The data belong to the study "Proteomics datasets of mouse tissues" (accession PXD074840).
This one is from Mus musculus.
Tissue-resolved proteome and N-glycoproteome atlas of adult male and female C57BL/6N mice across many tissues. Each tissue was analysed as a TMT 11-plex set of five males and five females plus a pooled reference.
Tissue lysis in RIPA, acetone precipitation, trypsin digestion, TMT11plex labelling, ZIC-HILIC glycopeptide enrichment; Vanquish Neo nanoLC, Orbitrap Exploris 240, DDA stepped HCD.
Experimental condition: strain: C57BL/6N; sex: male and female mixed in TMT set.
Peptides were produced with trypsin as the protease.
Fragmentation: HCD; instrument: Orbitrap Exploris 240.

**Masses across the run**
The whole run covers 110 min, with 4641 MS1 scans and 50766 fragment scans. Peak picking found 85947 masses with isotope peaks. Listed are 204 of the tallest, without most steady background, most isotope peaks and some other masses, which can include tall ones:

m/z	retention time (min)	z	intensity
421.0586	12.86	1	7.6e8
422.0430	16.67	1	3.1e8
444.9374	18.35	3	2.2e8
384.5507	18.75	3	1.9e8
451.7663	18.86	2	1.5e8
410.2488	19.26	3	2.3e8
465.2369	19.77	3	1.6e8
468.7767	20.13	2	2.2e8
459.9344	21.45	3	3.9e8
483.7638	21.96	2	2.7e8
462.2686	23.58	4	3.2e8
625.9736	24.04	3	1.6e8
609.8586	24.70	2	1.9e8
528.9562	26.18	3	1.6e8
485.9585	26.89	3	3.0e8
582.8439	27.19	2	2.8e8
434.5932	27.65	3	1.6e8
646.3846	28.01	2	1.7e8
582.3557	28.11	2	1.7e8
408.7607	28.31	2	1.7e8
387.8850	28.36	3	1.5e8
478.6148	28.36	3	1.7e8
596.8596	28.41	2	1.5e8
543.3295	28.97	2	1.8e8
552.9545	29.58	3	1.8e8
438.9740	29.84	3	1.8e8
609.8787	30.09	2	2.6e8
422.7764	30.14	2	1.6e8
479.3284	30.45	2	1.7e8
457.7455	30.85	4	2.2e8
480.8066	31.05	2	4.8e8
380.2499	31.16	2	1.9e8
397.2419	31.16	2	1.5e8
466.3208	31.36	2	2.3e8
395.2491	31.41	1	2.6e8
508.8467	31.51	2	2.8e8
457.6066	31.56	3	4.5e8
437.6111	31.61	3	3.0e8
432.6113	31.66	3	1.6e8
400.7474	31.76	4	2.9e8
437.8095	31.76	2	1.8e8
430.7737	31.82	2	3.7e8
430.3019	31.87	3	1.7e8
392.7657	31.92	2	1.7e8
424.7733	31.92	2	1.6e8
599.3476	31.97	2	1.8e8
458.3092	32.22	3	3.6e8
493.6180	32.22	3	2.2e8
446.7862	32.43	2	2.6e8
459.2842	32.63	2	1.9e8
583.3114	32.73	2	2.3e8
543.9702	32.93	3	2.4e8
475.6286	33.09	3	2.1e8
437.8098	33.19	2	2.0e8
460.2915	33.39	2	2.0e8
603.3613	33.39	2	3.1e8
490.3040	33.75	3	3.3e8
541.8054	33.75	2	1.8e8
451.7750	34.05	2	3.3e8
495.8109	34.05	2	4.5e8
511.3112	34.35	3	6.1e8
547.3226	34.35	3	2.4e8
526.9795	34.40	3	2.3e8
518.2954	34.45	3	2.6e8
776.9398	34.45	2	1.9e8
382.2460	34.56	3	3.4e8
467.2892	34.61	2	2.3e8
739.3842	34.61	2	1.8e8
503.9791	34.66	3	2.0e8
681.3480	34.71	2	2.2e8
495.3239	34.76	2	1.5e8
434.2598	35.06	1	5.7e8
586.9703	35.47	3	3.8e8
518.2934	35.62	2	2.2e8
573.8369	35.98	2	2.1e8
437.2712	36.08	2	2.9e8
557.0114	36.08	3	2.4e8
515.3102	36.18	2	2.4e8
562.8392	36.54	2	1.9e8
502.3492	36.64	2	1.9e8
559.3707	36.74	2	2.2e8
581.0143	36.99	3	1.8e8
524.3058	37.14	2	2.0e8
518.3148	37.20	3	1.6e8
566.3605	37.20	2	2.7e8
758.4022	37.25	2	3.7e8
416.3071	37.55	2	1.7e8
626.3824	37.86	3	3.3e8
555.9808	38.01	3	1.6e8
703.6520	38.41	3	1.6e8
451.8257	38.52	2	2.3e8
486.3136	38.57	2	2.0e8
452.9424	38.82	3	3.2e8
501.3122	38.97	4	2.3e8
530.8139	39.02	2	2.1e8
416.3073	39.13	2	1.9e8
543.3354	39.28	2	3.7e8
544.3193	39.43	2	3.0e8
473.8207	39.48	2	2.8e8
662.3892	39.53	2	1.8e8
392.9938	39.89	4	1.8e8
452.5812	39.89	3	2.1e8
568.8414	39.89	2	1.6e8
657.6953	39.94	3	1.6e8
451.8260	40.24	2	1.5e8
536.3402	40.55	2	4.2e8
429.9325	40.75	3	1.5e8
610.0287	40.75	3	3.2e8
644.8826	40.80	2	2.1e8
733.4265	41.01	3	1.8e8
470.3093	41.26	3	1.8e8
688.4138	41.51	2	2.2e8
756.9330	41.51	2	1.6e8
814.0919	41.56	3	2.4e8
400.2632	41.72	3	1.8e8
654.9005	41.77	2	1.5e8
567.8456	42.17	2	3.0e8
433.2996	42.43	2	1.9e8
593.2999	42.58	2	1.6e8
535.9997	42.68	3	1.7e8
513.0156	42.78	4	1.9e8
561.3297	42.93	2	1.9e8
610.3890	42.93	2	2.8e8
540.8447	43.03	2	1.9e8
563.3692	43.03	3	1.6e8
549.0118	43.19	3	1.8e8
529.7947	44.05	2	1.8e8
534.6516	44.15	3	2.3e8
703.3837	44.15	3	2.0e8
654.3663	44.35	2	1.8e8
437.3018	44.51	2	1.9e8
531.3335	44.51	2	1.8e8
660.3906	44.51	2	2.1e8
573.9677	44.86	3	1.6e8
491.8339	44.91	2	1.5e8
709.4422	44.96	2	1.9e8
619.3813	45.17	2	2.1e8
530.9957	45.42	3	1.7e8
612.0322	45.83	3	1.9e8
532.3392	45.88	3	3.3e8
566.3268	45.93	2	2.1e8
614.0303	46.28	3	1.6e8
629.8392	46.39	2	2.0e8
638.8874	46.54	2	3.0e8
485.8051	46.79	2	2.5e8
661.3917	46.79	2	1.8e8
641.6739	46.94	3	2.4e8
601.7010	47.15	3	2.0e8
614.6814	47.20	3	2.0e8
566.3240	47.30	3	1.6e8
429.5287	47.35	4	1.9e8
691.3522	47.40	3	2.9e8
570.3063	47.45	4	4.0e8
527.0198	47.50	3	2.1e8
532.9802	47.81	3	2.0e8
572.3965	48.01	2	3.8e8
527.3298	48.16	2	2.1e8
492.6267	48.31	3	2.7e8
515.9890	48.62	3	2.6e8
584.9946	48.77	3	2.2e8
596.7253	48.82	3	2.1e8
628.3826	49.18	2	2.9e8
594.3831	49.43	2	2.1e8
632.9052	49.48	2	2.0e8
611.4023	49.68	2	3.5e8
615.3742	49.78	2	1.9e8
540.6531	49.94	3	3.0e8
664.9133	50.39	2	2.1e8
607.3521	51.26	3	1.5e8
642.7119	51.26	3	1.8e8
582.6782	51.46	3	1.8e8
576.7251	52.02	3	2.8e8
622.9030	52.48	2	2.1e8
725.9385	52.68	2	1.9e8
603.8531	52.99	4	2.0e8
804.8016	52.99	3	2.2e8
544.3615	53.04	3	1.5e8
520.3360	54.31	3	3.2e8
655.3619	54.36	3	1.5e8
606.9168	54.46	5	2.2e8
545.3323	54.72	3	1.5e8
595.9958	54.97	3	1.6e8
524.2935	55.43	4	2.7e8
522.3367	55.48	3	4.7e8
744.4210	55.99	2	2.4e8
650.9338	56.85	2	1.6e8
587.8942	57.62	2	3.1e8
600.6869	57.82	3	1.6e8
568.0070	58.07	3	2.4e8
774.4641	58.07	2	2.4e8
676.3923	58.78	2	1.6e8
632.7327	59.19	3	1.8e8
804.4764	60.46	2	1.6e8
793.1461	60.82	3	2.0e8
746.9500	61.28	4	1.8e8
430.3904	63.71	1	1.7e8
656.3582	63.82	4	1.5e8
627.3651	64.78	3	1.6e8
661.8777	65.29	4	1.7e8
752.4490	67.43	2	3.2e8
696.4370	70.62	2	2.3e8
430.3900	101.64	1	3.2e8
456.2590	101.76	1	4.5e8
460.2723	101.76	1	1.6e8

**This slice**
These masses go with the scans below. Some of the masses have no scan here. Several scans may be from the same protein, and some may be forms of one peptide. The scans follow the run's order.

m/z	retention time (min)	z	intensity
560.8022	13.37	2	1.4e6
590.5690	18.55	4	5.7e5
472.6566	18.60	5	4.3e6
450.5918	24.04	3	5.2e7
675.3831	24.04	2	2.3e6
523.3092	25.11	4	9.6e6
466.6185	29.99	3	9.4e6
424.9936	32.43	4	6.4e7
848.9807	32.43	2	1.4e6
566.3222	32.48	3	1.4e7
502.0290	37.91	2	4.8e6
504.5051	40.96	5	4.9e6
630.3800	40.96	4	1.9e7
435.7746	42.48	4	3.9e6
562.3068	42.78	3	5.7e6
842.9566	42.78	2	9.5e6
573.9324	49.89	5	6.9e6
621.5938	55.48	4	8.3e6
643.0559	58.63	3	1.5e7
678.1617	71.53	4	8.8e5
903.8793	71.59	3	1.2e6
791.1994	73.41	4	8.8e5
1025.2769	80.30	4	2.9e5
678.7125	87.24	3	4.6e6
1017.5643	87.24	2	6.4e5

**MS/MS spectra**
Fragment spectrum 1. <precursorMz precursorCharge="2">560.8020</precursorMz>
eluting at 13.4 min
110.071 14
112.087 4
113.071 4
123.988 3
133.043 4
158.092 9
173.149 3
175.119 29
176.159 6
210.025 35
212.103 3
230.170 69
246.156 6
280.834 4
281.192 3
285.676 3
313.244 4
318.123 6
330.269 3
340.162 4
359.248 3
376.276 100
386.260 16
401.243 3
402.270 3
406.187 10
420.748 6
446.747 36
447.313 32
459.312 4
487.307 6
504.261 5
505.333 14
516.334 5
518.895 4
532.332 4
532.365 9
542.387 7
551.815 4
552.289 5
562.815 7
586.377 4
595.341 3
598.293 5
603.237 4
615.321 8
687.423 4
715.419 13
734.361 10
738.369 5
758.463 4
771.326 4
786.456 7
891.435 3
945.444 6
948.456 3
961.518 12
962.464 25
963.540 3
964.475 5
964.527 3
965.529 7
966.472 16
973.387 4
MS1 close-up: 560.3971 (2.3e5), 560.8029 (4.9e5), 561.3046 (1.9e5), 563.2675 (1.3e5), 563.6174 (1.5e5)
Best candidate: IDK(+229.16)EAC(+57.02)R
Confidence in the match: high
Other candidates: none
Fragment matches: immonium R-NH3 = 112.087, immonium C(cam) = 133.043, y1-NH3 = 158.092, y1 = 175.119, tag ion = 230.170, y2-NH3 = 318.123, y3 = 406.187, y5++ = 446.747, y6++ = 504.261, p-NH3++ = 552.289, b3 = 586.377, a4 = 687.423, b4 = 715.419, a5 = 758.463, b5 = 786.456

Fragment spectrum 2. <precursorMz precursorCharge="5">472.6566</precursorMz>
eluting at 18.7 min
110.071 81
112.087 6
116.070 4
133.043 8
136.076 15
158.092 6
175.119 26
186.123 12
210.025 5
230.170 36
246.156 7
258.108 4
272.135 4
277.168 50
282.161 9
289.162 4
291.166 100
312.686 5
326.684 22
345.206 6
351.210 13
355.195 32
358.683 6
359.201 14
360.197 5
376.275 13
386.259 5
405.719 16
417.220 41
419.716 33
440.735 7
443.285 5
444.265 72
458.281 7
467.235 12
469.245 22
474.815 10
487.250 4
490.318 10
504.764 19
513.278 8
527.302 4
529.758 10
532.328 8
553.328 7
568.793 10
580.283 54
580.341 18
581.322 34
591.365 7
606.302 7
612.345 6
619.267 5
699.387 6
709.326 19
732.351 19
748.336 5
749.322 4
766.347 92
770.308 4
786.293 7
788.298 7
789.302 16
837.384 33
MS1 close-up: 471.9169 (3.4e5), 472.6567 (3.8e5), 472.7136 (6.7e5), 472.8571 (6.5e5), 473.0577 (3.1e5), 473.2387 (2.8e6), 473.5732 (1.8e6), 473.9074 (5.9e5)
Best candidate: (+229.16)-AAAHHYGAQC(+57.02)DK(+229.16)TNK(+229.16)
Confidence in the match: high
Other candidates: none
Fragment matches: immonium H = 110.071, immonium C(cam) = 133.043, immonium Y = 136.076, tag ion = 230.170, b5++ = 359.201, y1 = 376.275, b6++ = 440.735, b3 = 443.285, b7++ = 469.245, y4++ = 474.815, y2 = 490.318, b8++ = 504.764, y5++ = 532.328, b9++ = 568.793, b4 = 580.341, y3 = 591.365, y6++ = 612.345, b5-H2O = 699.387
Likely co-fragmented peptide: (+229.16)-VDHAGEYGANR [z=3] - y1 = 175.119, y2 = 289.162, y3 = 360.197, y4 = 417.220, b2 = 444.265, y5 = 580.283, b3 = 581.322, y6 = 709.326, y7 = 766.347, y8 = 837.384

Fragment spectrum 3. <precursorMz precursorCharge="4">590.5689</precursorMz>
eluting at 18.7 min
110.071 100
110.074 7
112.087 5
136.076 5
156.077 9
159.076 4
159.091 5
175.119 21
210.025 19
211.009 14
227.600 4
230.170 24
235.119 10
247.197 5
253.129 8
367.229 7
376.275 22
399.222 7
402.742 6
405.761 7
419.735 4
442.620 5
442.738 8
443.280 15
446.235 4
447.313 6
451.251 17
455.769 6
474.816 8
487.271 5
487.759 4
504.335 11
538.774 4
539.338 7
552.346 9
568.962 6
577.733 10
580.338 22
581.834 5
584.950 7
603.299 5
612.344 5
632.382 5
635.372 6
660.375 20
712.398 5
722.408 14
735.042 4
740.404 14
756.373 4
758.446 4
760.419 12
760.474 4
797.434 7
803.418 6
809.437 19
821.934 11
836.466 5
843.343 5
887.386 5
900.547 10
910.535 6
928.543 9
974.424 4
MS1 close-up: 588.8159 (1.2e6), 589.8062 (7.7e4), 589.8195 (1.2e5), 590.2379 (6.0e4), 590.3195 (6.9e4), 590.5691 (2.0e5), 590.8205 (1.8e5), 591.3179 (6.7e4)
Same neutral mass as scan 2, at another charge and at about the same time. Recurring here: that scan's b3, b4, y1, y4++ and y6++.
Best candidate: (+229.16)-AAAHHYGAQC(+57.02)DK(+229.16)TNK(+229.16)
Confidence in the match: high
Other candidates: none
Fragment matches: immonium H = 110.071, immonium Y = 136.076, tag ion = 230.170, y1 = 376.275, b3 = 443.280, y7+++ = 451.251, y4++ = 474.816, a4 = 552.346, b4 = 580.338, y6++ = 612.344, y9++ = 740.404, y10++ = 821.934

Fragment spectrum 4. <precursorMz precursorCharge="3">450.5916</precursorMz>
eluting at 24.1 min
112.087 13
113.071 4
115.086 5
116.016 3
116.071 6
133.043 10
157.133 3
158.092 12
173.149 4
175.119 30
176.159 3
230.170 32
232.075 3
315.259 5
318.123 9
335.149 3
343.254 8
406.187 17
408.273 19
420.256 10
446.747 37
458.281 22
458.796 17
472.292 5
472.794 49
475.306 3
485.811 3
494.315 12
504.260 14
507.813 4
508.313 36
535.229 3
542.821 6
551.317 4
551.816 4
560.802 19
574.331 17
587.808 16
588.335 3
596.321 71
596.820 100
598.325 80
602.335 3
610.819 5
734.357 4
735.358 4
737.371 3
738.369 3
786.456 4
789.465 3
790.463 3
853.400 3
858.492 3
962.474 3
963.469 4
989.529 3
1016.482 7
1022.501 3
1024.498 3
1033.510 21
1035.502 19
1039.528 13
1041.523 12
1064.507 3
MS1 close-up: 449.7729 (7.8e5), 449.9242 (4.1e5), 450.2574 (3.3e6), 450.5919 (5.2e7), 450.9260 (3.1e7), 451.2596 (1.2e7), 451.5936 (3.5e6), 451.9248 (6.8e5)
Against scan 1, the neutral mass is about 229.16 Da heavier. Recurring here: that scan's y1, y3, y5++ and y6++.
Best candidate: (+229.16)-IDK(+229.16)EAC(+57.02)R
Confidence in the match: high
Other candidates: none
Fragment matches: immonium R-NH3 = 112.087, immonium C(cam) = 133.043, y1-NH3 = 158.092, y1 = 175.119, tag ion = 230.170, a1 = 315.259, y2-NH3 = 318.123, y2 = 335.149, b1 = 343.254, y3 = 406.187, b3++ = 408.273, y5++ = 446.747, b2 = 458.281, b4++ = 472.794, y6++ = 504.260, b5++ = 508.313, y4 = 535.229, int. DK(+229.16)E = 602.335

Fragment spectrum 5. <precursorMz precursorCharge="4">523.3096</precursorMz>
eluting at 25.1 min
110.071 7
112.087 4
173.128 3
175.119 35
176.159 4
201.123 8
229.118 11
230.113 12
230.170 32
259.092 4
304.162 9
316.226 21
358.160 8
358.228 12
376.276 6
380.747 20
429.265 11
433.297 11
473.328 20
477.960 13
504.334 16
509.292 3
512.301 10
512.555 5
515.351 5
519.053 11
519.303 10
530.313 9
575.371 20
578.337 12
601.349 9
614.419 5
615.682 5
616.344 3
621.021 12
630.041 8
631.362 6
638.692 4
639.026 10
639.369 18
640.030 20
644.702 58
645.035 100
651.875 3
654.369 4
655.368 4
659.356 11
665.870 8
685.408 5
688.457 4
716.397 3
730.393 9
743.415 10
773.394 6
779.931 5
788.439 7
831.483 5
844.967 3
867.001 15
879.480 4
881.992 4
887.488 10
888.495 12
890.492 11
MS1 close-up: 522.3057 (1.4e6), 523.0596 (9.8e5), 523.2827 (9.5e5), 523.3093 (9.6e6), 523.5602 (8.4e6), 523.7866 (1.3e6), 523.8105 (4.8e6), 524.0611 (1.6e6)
Best candidate: (+229.16)-QATENAK(+229.16)EEVK(+229.16)R
Confidence in the match: high
Other candidates: none
Fragment matches: immonium R-NH3 = 112.087, y1 = 175.119, tag ion = 230.170, y3++ = 316.226, int. EEV = 358.160, b1 = 358.228, y4++ = 380.747, b2 = 429.265, y8+++ = 477.960, b3-H2O = 512.301, y2-NH3 = 515.351, p-NH3++++ = 519.053, p-NH3++++ 13C = 519.303, b3 = 530.313, y11+++ = 578.337, b7++ = 601.349, y3-NH3 = 614.419, a4 = 631.362, b11+++ = 639.369, b4 = 659.356, b8++ = 665.870, b9++ = 730.393, b5 = 773.394, b10++ = 779.931, y10++ = 831.483, y11++ = 867.001

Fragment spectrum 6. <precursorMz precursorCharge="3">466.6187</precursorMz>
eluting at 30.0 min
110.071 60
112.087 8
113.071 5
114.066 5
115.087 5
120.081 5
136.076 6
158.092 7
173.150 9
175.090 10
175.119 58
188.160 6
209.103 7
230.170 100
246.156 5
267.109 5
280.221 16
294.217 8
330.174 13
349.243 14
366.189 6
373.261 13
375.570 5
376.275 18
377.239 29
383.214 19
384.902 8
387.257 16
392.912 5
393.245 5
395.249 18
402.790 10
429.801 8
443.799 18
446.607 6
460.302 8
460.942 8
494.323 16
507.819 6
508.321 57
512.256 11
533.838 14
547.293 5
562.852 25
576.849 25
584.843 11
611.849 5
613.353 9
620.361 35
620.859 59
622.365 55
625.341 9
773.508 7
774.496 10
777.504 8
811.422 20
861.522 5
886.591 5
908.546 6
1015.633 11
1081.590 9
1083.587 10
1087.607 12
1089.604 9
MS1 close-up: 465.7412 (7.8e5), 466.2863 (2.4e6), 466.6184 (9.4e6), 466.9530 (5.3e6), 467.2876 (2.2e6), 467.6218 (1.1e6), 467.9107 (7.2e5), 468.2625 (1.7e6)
Best candidate: (+229.16)-K(+229.16)WLEHAR
Confidence in the match: high
Other candidates: none
Fragment matches: immonium H = 110.071, immonium R-NH3 = 112.087, y1-NH3 = 158.092, y1 = 175.119, tag ion = 230.170, y2 = 246.156, b1++ = 294.217, y3-NH3 = 366.189, y3 = 383.214, b2++ = 387.257, b3++ = 443.799, p-NH3+++ = 460.942, b4++ = 508.321, y4 = 512.256, b5++ = 576.849, y5 = 625.341, b2 = 773.508, y6 = 811.422, b3 = 886.591, b4 = 1015.633

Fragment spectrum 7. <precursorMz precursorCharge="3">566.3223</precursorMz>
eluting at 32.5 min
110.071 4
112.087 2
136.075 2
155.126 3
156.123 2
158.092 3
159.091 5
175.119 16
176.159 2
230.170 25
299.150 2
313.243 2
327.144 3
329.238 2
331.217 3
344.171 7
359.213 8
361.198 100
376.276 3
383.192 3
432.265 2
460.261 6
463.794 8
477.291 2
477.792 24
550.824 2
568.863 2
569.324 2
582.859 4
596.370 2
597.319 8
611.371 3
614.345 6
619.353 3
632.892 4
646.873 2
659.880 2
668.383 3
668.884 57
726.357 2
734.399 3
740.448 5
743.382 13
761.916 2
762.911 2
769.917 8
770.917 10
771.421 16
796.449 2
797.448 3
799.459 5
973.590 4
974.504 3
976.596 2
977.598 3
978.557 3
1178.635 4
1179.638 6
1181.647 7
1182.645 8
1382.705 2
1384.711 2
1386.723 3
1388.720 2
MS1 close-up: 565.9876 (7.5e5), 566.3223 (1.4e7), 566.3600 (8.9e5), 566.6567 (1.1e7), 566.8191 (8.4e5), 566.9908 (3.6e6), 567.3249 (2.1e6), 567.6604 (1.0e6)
Best candidate: (+229.16)-ETHK(+229.16)PLGDWR
Confidence in the match: high
Other candidates: none
Fragment matches: immonium H = 110.071, immonium R-NH3 = 112.087, y1-NH3 = 158.092, immonium W = 159.091, y1 = 175.119, tag ion = 230.170, a1 = 331.217, y2-NH3 = 344.171, b1 = 359.213, y2 = 361.198, int. PLGD = 383.192, a2 = 432.265, b2 = 460.261, b4++ = 477.792, y7++ = 550.824, a3 = 569.324, b6++ = 582.859, int. THK(+229.16) = 596.370, b3 = 597.319, b7++ = 611.371, y8++ = 619.353, b8-H2O++ = 659.880, b8++ = 668.884, y6-NH3 = 726.357, y6 = 743.382, b9++ = 761.916

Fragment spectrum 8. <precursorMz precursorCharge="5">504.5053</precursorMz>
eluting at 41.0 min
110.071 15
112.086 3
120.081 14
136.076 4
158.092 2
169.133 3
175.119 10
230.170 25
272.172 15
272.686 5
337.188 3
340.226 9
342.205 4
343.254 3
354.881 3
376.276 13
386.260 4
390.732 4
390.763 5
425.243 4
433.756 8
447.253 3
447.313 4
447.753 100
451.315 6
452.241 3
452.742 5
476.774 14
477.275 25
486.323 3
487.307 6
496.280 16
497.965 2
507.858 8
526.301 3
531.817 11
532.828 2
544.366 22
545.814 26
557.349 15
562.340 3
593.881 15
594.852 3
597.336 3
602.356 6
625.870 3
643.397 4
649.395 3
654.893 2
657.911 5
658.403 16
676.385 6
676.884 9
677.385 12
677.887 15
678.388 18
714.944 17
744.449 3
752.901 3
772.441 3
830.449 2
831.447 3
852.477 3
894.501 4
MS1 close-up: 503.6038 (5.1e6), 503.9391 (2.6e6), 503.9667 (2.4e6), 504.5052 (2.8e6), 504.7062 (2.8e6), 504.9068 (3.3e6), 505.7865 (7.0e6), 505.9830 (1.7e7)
Best candidate: (+229.16)-ARPEPNPVIEGDLK(+229.16)PAK(+229.16)
Confidence in the match: high
Other candidates: none
Fragment matches: immonium R-NH3 = 112.086, tag ion = 230.170, y3++ = 272.686, b4++ = 342.205, y1 = 376.276, b5++ = 390.732, y2 = 447.313, b6++ = 447.753, y4++ = 451.315, b7++ = 496.280, y5++ = 507.858, y3 = 544.366, b8++ = 545.814, y7++ = 593.881, b9++ = 602.356, int. GDLK(+229.16) = 643.397, y8-H2O++ = 649.395, y8++ = 658.403, y9++ = 714.944, b12++ = 752.901, b6 = 894.501

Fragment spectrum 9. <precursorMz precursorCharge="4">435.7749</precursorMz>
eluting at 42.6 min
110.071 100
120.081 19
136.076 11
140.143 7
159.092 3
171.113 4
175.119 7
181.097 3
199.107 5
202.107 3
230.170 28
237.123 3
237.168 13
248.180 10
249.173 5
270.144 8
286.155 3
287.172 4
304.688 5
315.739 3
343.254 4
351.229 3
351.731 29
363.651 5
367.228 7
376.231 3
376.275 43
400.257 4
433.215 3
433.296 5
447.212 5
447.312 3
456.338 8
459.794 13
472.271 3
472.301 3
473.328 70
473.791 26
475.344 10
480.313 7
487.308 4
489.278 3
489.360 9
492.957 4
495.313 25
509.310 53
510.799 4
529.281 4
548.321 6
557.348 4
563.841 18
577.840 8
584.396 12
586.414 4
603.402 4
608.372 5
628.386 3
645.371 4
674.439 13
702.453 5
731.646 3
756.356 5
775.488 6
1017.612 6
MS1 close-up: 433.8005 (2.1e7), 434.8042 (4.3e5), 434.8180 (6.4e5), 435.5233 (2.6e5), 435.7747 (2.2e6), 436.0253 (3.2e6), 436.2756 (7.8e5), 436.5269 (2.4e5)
Best candidate: (+229.16)-K(+229.16)DPFAHLPK(+229.16)
Confidence in the match: high
Other candidates: none
Fragment matches: immonium H = 110.071, immonium F = 120.081, tag ion = 230.170, y2++ = 237.168, b2++ = 351.731, y1 = 376.275, b3++ = 400.257, y2 = 473.328, b4++ = 473.791, b5++ = 509.310, b6++ = 577.840, y3 = 586.414, b2 = 702.453, b5 = 1017.612

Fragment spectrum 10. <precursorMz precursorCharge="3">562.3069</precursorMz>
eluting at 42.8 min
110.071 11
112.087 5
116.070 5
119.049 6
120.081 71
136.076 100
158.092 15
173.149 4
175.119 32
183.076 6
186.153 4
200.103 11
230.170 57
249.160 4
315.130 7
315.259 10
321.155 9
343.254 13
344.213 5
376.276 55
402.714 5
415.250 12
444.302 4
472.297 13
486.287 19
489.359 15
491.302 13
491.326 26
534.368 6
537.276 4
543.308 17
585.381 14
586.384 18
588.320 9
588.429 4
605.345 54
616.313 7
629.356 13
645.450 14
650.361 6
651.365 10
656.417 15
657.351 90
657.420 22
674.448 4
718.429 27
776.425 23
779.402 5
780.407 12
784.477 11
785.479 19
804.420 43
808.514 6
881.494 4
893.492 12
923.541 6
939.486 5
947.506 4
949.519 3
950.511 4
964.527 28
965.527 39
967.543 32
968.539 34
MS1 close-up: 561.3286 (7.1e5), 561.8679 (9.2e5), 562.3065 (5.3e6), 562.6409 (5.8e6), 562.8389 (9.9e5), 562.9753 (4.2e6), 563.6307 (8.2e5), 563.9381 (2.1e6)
Best candidate: (+229.16)-NAAGNFYINDK(+229.16)
Confidence in the match: high
Other candidates: none
Fragment matches: immonium F = 120.081, immonium Y = 136.076, int. AAG = 200.103, tag ion = 230.170, b1 = 344.213, y1 = 376.276, b2 = 415.250, b3 = 486.287, y2 = 491.302, b4 = 543.308, y3-NH3 = 588.320, y3 = 605.345, a5 = 629.356, b5 = 657.351, y4 = 718.429, a6 = 776.425, b6 = 804.420, y5 = 881.494
Likely co-fragmented peptide: (+229.16)-LELAQYR [z=2] - y1 = 175.119, b2 = 472.297, y4 = 537.276, b3 = 585.381, y5 = 650.361, b4 = 656.417, y6 = 779.402, b5 = 784.477

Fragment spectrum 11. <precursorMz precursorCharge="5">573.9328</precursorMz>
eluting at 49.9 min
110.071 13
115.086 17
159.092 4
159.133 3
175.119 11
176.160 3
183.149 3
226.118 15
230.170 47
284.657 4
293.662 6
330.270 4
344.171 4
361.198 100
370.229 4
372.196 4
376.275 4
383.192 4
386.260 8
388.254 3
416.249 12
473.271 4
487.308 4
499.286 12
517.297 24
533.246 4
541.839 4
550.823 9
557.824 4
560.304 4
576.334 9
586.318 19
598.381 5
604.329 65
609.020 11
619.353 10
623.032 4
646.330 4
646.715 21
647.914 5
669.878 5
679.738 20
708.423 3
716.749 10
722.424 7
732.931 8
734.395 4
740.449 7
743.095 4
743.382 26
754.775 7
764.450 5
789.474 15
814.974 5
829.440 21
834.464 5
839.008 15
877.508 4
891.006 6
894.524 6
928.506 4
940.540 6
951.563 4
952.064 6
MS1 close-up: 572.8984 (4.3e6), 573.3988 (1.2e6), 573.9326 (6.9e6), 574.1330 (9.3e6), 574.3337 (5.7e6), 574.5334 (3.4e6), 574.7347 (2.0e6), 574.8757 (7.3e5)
Compared with scan 7, the neutral mass is about 1168.68 Da heavier. Shared peaks include scan 7's y1, y2, y6, y7++ and y8++.
Best candidate: (+229.16)-WTSPQVIK(+229.16)ETHK(+229.16)PLGDWR
Confidence in the match: high
Other candidates: none
Fragment matches: immonium H = 110.071, immonium W = 159.092, y1 = 175.119, int. PQ = 226.118, tag ion = 230.170, y2-NH3 = 344.171, y2 = 361.198, y6++ = 372.196, int. PLGD = 383.192, a1 = 388.254, b1 = 416.249, int. K(+229.16)E = 487.308, b2-H2O = 499.286, b2 = 517.297, y4 = 533.246, y7++ = 550.823, a3 = 576.334, b3-H2O = 586.318, b3 = 604.329, y11+++ = 609.020, y8++ = 619.353, y5 = 646.330, y12+++ = 646.715, y9++ = 669.878, y13+++ = 679.738, b12+++ = 708.423, y14+++ = 722.424, y10++ = 734.395, y6 = 743.382, y15+++ = 754.775, b9++ = 764.450, b10++ = 814.974, b5 = 829.440, b6 = 928.506

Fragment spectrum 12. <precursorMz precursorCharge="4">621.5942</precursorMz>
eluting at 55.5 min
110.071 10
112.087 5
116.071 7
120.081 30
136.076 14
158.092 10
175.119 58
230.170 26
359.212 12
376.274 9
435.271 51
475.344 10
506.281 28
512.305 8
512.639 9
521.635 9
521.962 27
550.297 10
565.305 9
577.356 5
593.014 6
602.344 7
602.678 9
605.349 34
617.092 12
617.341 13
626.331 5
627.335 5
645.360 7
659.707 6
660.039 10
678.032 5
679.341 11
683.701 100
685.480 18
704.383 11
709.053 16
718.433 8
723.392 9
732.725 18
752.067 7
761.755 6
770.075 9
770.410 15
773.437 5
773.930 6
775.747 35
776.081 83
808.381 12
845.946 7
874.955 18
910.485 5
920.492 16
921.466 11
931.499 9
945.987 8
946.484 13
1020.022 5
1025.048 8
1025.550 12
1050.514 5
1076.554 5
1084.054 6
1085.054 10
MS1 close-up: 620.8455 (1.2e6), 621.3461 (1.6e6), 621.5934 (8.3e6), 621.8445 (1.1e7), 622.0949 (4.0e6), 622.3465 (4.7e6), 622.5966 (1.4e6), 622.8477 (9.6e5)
Best candidate: (+229.16)-EFVISDRK(+229.16)ELEEDFIR
Confidence in the match: high
Other candidates: none
Fragment matches: immonium R-NH3 = 112.087, immonium F = 120.081, y1-NH3 = 158.092, y1 = 175.119, tag ion = 230.170, b1 = 359.212, y3 = 435.271, b2 = 506.281, b9+++ = 521.635, y10+++ = 521.962, y4 = 550.297, a3 = 577.356, b11+++ = 602.344, b11+++ 13C = 602.678, b3 = 605.349, p-H2O++++ = 617.092, p-NH3++++ = 617.341, b12+++ = 645.360, y5 = 679.341, b13+++ = 683.701, y9++ = 704.383, y15+++ = 709.053, b4 = 718.433, b14+++ = 732.725, b9-NH3++ = 773.437, y10-NH3++ = 773.930, y6 = 808.381, y12-NH3++ = 874.955, b6 = 920.492, y7 = 921.466, y13-NH3++ = 931.499, b13++ = 1025.048, b13++ 13C = 1025.550, y8 = 1050.514

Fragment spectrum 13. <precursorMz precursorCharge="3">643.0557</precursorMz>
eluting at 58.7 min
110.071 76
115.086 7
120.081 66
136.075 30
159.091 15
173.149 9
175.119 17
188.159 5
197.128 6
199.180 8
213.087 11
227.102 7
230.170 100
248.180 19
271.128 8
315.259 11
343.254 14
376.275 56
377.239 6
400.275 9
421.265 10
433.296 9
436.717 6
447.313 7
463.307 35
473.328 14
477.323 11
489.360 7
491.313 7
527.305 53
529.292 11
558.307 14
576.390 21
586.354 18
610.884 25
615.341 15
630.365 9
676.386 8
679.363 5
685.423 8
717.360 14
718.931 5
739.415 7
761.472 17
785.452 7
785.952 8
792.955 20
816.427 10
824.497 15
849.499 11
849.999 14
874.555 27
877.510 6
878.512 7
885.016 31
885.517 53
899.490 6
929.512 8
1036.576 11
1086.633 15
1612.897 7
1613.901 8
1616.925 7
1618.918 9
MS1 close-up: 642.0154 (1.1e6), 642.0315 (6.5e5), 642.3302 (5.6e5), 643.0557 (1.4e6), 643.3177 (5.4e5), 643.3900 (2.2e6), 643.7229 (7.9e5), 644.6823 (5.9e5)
Best candidate: (+229.16)-LGWVRPDLGQLSK(+229.16)
Confidence in the match: high
Other candidates: none
Fragment matches: immonium W = 159.091, tag ion = 230.170, a1 = 315.259, b1 = 343.254, y1 = 376.275, b2 = 400.275, b5++ = 421.265, y2 = 463.307, b7++ = 527.305, y3 = 576.390, b3 = 586.354, b10++ = 676.386, b4 = 685.423, y5 = 761.472, y12++ = 792.955, b5-NH3 = 824.497, y6 = 874.555, b7-NH3 = 1036.576, y8 = 1086.633

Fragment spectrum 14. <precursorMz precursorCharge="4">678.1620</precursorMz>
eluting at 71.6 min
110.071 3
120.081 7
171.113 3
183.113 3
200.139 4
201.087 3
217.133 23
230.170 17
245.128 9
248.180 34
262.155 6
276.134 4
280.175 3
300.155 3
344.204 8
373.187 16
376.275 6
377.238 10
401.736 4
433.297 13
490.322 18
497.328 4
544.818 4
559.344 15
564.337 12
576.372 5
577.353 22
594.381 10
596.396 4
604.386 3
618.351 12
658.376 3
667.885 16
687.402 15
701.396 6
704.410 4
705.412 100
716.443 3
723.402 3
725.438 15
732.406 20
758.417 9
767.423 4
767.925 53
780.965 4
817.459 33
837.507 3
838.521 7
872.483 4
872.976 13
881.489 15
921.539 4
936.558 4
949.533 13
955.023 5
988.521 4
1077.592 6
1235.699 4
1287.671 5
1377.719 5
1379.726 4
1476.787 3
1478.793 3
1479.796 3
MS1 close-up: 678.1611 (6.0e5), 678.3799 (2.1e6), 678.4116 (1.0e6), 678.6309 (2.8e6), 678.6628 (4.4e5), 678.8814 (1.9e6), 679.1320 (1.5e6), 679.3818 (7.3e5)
Best candidate: (+229.16)-PGIVELPTLEELK(+229.16)VEEVK(+229.16)
Confidence in the match: high
Other candidates: none
Fragment matches: tag ion = 230.170, y1 = 376.275, b3 = 497.328, b4 = 596.396, y3 = 604.386, y14+++ = 705.412, y8++ = 716.443, b5 = 725.438, y9++ = 780.965, y10++ = 837.507, b6 = 838.521, y12++ = 936.558

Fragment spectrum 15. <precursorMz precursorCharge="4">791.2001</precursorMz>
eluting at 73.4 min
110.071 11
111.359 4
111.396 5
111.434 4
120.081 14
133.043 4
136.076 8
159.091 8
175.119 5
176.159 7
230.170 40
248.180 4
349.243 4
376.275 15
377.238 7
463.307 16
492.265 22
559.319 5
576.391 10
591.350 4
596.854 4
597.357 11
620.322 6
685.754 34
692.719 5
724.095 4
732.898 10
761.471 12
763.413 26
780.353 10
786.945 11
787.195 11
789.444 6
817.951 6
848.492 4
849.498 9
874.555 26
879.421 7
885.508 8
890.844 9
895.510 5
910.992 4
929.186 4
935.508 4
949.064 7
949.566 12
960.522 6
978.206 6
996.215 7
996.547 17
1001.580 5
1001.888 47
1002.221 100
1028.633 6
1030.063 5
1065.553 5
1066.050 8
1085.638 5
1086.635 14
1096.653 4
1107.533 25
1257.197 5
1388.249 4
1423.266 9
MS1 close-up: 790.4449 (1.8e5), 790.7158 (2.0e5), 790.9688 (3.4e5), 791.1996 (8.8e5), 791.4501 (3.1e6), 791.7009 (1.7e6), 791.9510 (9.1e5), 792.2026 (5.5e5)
Compared with scan 13, the neutral mass is about 1234.63 Da heavier. Shared peaks include that scan's y1, y2, y3, y5, y6 and y8.
Best candidate: (+229.16)-FDQC(+57.02)VLDK(+229.16)LGWVRPDLGQLSK(+229.16)
Confidence in the match: high
Other candidates: none
Fragment matches: immonium F = 120.081, immonium C(cam) = 133.043, immonium W = 159.091, tag ion = 230.170, a1 = 349.243, y1 = 376.275, b1 = 377.238, y2 = 463.307, b2 = 492.265, y3 = 576.391, b3 = 620.322, y14+++ = 685.754, b13+++ = 692.719, y15+++ = 724.095, b8++ = 732.898, y5 = 761.471, b15+++ = 763.413, b4 = 780.353, p-NH3++++ = 786.945, p-NH3++++ 13C = 787.195, b9++ = 789.444, b10++ = 817.951, y13++ = 849.498, y6 = 874.555, b5 = 879.421, y19+++ = 890.844, b11++ = 910.992, y20+++ = 929.186, b12++ = 960.522, b13-NH3++ = 1030.063, y15++ = 1085.638, y8 = 1086.635, b7 = 1107.533

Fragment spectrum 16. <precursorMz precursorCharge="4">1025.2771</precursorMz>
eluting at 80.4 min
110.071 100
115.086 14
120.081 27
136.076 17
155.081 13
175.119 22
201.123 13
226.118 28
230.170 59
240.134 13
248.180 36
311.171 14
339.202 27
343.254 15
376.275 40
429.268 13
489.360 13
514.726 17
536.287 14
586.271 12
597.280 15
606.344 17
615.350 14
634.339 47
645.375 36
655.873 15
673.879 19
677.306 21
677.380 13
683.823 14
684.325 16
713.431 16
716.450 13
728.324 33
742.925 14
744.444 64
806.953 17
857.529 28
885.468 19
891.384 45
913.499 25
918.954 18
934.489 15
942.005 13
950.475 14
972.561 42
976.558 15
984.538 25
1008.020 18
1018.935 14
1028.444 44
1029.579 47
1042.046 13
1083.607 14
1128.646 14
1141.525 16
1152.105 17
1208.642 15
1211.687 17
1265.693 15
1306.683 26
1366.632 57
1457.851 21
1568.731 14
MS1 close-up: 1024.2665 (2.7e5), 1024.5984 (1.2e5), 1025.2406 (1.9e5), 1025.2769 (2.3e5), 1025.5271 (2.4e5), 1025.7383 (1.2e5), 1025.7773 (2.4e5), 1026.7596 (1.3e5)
Best candidate: (+229.16)-LSQSVIDGVTVLGGQFHDYGLLTTPQLHYMVYC(+57.02)R isolated at M+1
Confidence in the match: high
Other candidates: none
Fragment matches: immonium H = 110.071, immonium F = 120.081, immonium Y = 136.076, y1 = 175.119, int. VT = 201.123, int. PQ = 226.118, tag ion = 230.170, int. PQL = 339.202, b1 = 343.254, int. LLTT = 429.268, y7++ = 514.726, y4 = 597.280, b4 = 645.375, y10++ = 683.823, y10++ 13C = 684.325, a5 = 716.450, y5 = 728.324, b5 = 744.444, b6 = 857.529, y6 = 891.384, b7 = 972.561, b17++ = 984.538, y7 = 1028.444, b8 = 1029.579, b18++ = 1042.046, b9 = 1128.646, y8 = 1141.525, b20++ = 1152.105, b21++ = 1208.642, b10-H2O = 1211.687, y10 = 1366.632, y12 = 1568.731

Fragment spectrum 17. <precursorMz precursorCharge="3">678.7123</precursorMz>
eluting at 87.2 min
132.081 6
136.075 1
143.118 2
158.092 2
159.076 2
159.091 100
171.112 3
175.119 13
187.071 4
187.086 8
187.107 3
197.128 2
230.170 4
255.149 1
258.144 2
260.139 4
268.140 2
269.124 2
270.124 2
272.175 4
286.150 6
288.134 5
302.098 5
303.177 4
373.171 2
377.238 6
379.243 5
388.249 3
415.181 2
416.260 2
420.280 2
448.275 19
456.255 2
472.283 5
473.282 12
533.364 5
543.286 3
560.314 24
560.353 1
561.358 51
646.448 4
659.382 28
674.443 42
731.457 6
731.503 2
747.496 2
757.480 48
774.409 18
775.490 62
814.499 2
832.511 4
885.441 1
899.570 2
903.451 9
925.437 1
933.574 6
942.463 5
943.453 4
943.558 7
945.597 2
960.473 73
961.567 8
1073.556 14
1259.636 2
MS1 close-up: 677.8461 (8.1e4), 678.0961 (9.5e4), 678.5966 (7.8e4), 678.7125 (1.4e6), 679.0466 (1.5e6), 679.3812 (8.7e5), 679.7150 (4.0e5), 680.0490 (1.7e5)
Best candidate: (+229.16)-FALITWIGEDVSGLQR
Confidence in the match: high
Other candidates: none
Fragment matches: int. IG-CO = 143.118, y1-NH3 = 158.092, int. GE-CO = 159.076, immonium W = 159.091, int. IG = 171.112, y1 = 175.119, int. GE = 187.071, int. VS = 187.107, tag ion = 230.170, int. SGL = 258.144, int. TW-CO = 260.139, int. TW-H2O = 270.124, y2-NH3 = 286.150, int. TW = 288.134, int. GED = 302.098, y2 = 303.177, b1 = 377.238, int. IGED = 415.181, y3 = 416.260, a2 = 420.280, b2 = 448.275, y4-NH3 = 456.255, y4 = 473.282, a3 = 533.364, y5-NH3 = 543.286, y5 = 560.314, b3 = 561.358, a4 = 646.448, y6 = 659.382, b4 = 674.443, a5 = 747.496, b5-H2O = 757.480, y7 = 774.409, b5 = 775.490, y8-H2O = 885.441, y8 = 903.451, a6 = 933.574, y9-H2O = 942.463, y9-NH3 = 943.453, b6-H2O = 943.558, y9 = 960.473, b6 = 961.567, y10 = 1073.556, y11 = 1259.636

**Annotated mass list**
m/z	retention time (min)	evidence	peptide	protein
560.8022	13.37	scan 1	IDK(+229.16)EAC(+57.02)R	Cotl1
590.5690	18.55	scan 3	(+229.16)-AAAHHYGAQC(+57.02)DK(+229.16)TNK(+229.16)	Ndufa8
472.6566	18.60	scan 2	(+229.16)-AAAHHYGAQC(+57.02)DK(+229.16)TNK(+229.16)	Ndufa8
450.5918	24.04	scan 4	(+229.16)-IDK(+229.16)EAC(+57.02)R	Cotl1
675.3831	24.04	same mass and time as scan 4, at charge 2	(+229.16)-IDK(+229.16)EAC(+57.02)R	Cotl1
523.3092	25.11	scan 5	(+229.16)-QATENAK(+229.16)EEVK(+229.16)R	Eef1g
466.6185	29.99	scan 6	(+229.16)-K(+229.16)WLEHAR	Aldh4a1
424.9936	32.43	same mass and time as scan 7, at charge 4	(+229.16)-ETHK(+229.16)PLGDWR	Aldh4a1
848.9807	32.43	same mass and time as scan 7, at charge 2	(+229.16)-ETHK(+229.16)PLGDWR	Aldh4a1
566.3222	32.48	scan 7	(+229.16)-ETHK(+229.16)PLGDWR	Aldh4a1
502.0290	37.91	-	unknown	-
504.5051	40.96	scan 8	(+229.16)-ARPEPNPVIEGDLK(+229.16)PAK(+229.16)	Ndufa8
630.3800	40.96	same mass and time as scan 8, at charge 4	(+229.16)-ARPEPNPVIEGDLK(+229.16)PAK(+229.16)	Ndufa8
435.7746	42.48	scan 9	(+229.16)-K(+229.16)DPFAHLPK(+229.16)	Eef1g
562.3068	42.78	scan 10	(+229.16)-NAAGNFYINDK(+229.16)	Aldh4a1
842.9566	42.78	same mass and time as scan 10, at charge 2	(+229.16)-NAAGNFYINDK(+229.16)	Aldh4a1
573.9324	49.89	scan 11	(+229.16)-WTSPQVIK(+229.16)ETHK(+229.16)PLGDWR	Aldh4a1
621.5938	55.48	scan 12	(+229.16)-EFVISDRK(+229.16)ELEEDFIR	Cotl1
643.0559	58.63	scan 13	(+229.16)-LGWVRPDLGQLSK(+229.16)	Ndufa8
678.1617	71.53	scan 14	(+229.16)-PGIVELPTLEELK(+229.16)VEEVK(+229.16)	Ndufa8
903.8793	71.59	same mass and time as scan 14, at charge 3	(+229.16)-PGIVELPTLEELK(+229.16)VEEVK(+229.16)	Ndufa8
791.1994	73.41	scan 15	(+229.16)-FDQC(+57.02)VLDK(+229.16)LGWVRPDLGQLSK(+229.16)	Ndufa8
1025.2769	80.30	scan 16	(+229.16)-LSQSVIDGVTVLGGQFHDYGLLTTPQLHYMVYC(+57.02)R isolated at M+1	Pgm3
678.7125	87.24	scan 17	(+229.16)-FALITWIGEDVSGLQR	Cotl1
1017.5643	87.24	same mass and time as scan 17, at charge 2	(+229.16)-FALITWIGEDVSGLQR	Cotl1

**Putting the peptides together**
- Scans 1, 4, 12 and 17: 3 peptides of Coactosin-like protein (Cotl1, Q9CQI6). These scans cover residues 5-11, 76-91 and 111-126 of its 142 residues.
- Scans 2, 3, 8, 13, 14 and 15: 5 peptides of NADH dehydrogenase [ubiquinone] 1 alpha subcomplex subunit 8 (Ndufa8, Q9DCJ5). These scans cover residues 2-19, 27-41, 107-127 and 146-162 of its 172 residues.
- Scans 5 and 9: 2 peptides of Elongation factor 1-gamma (Eef1g, Q9D8N0). These scans cover residues 126-137 and 277-285 of its 437 residues.
- Scans 6, 7, 10 and 11: 4 peptides of Delta-1-pyrroline-5-carboxylate dehydrogenase, mitochondrial (Aldh4a1, Q8CHT0). These scans cover residues 401-407, 498-508 and 540-557 of its 562 residues.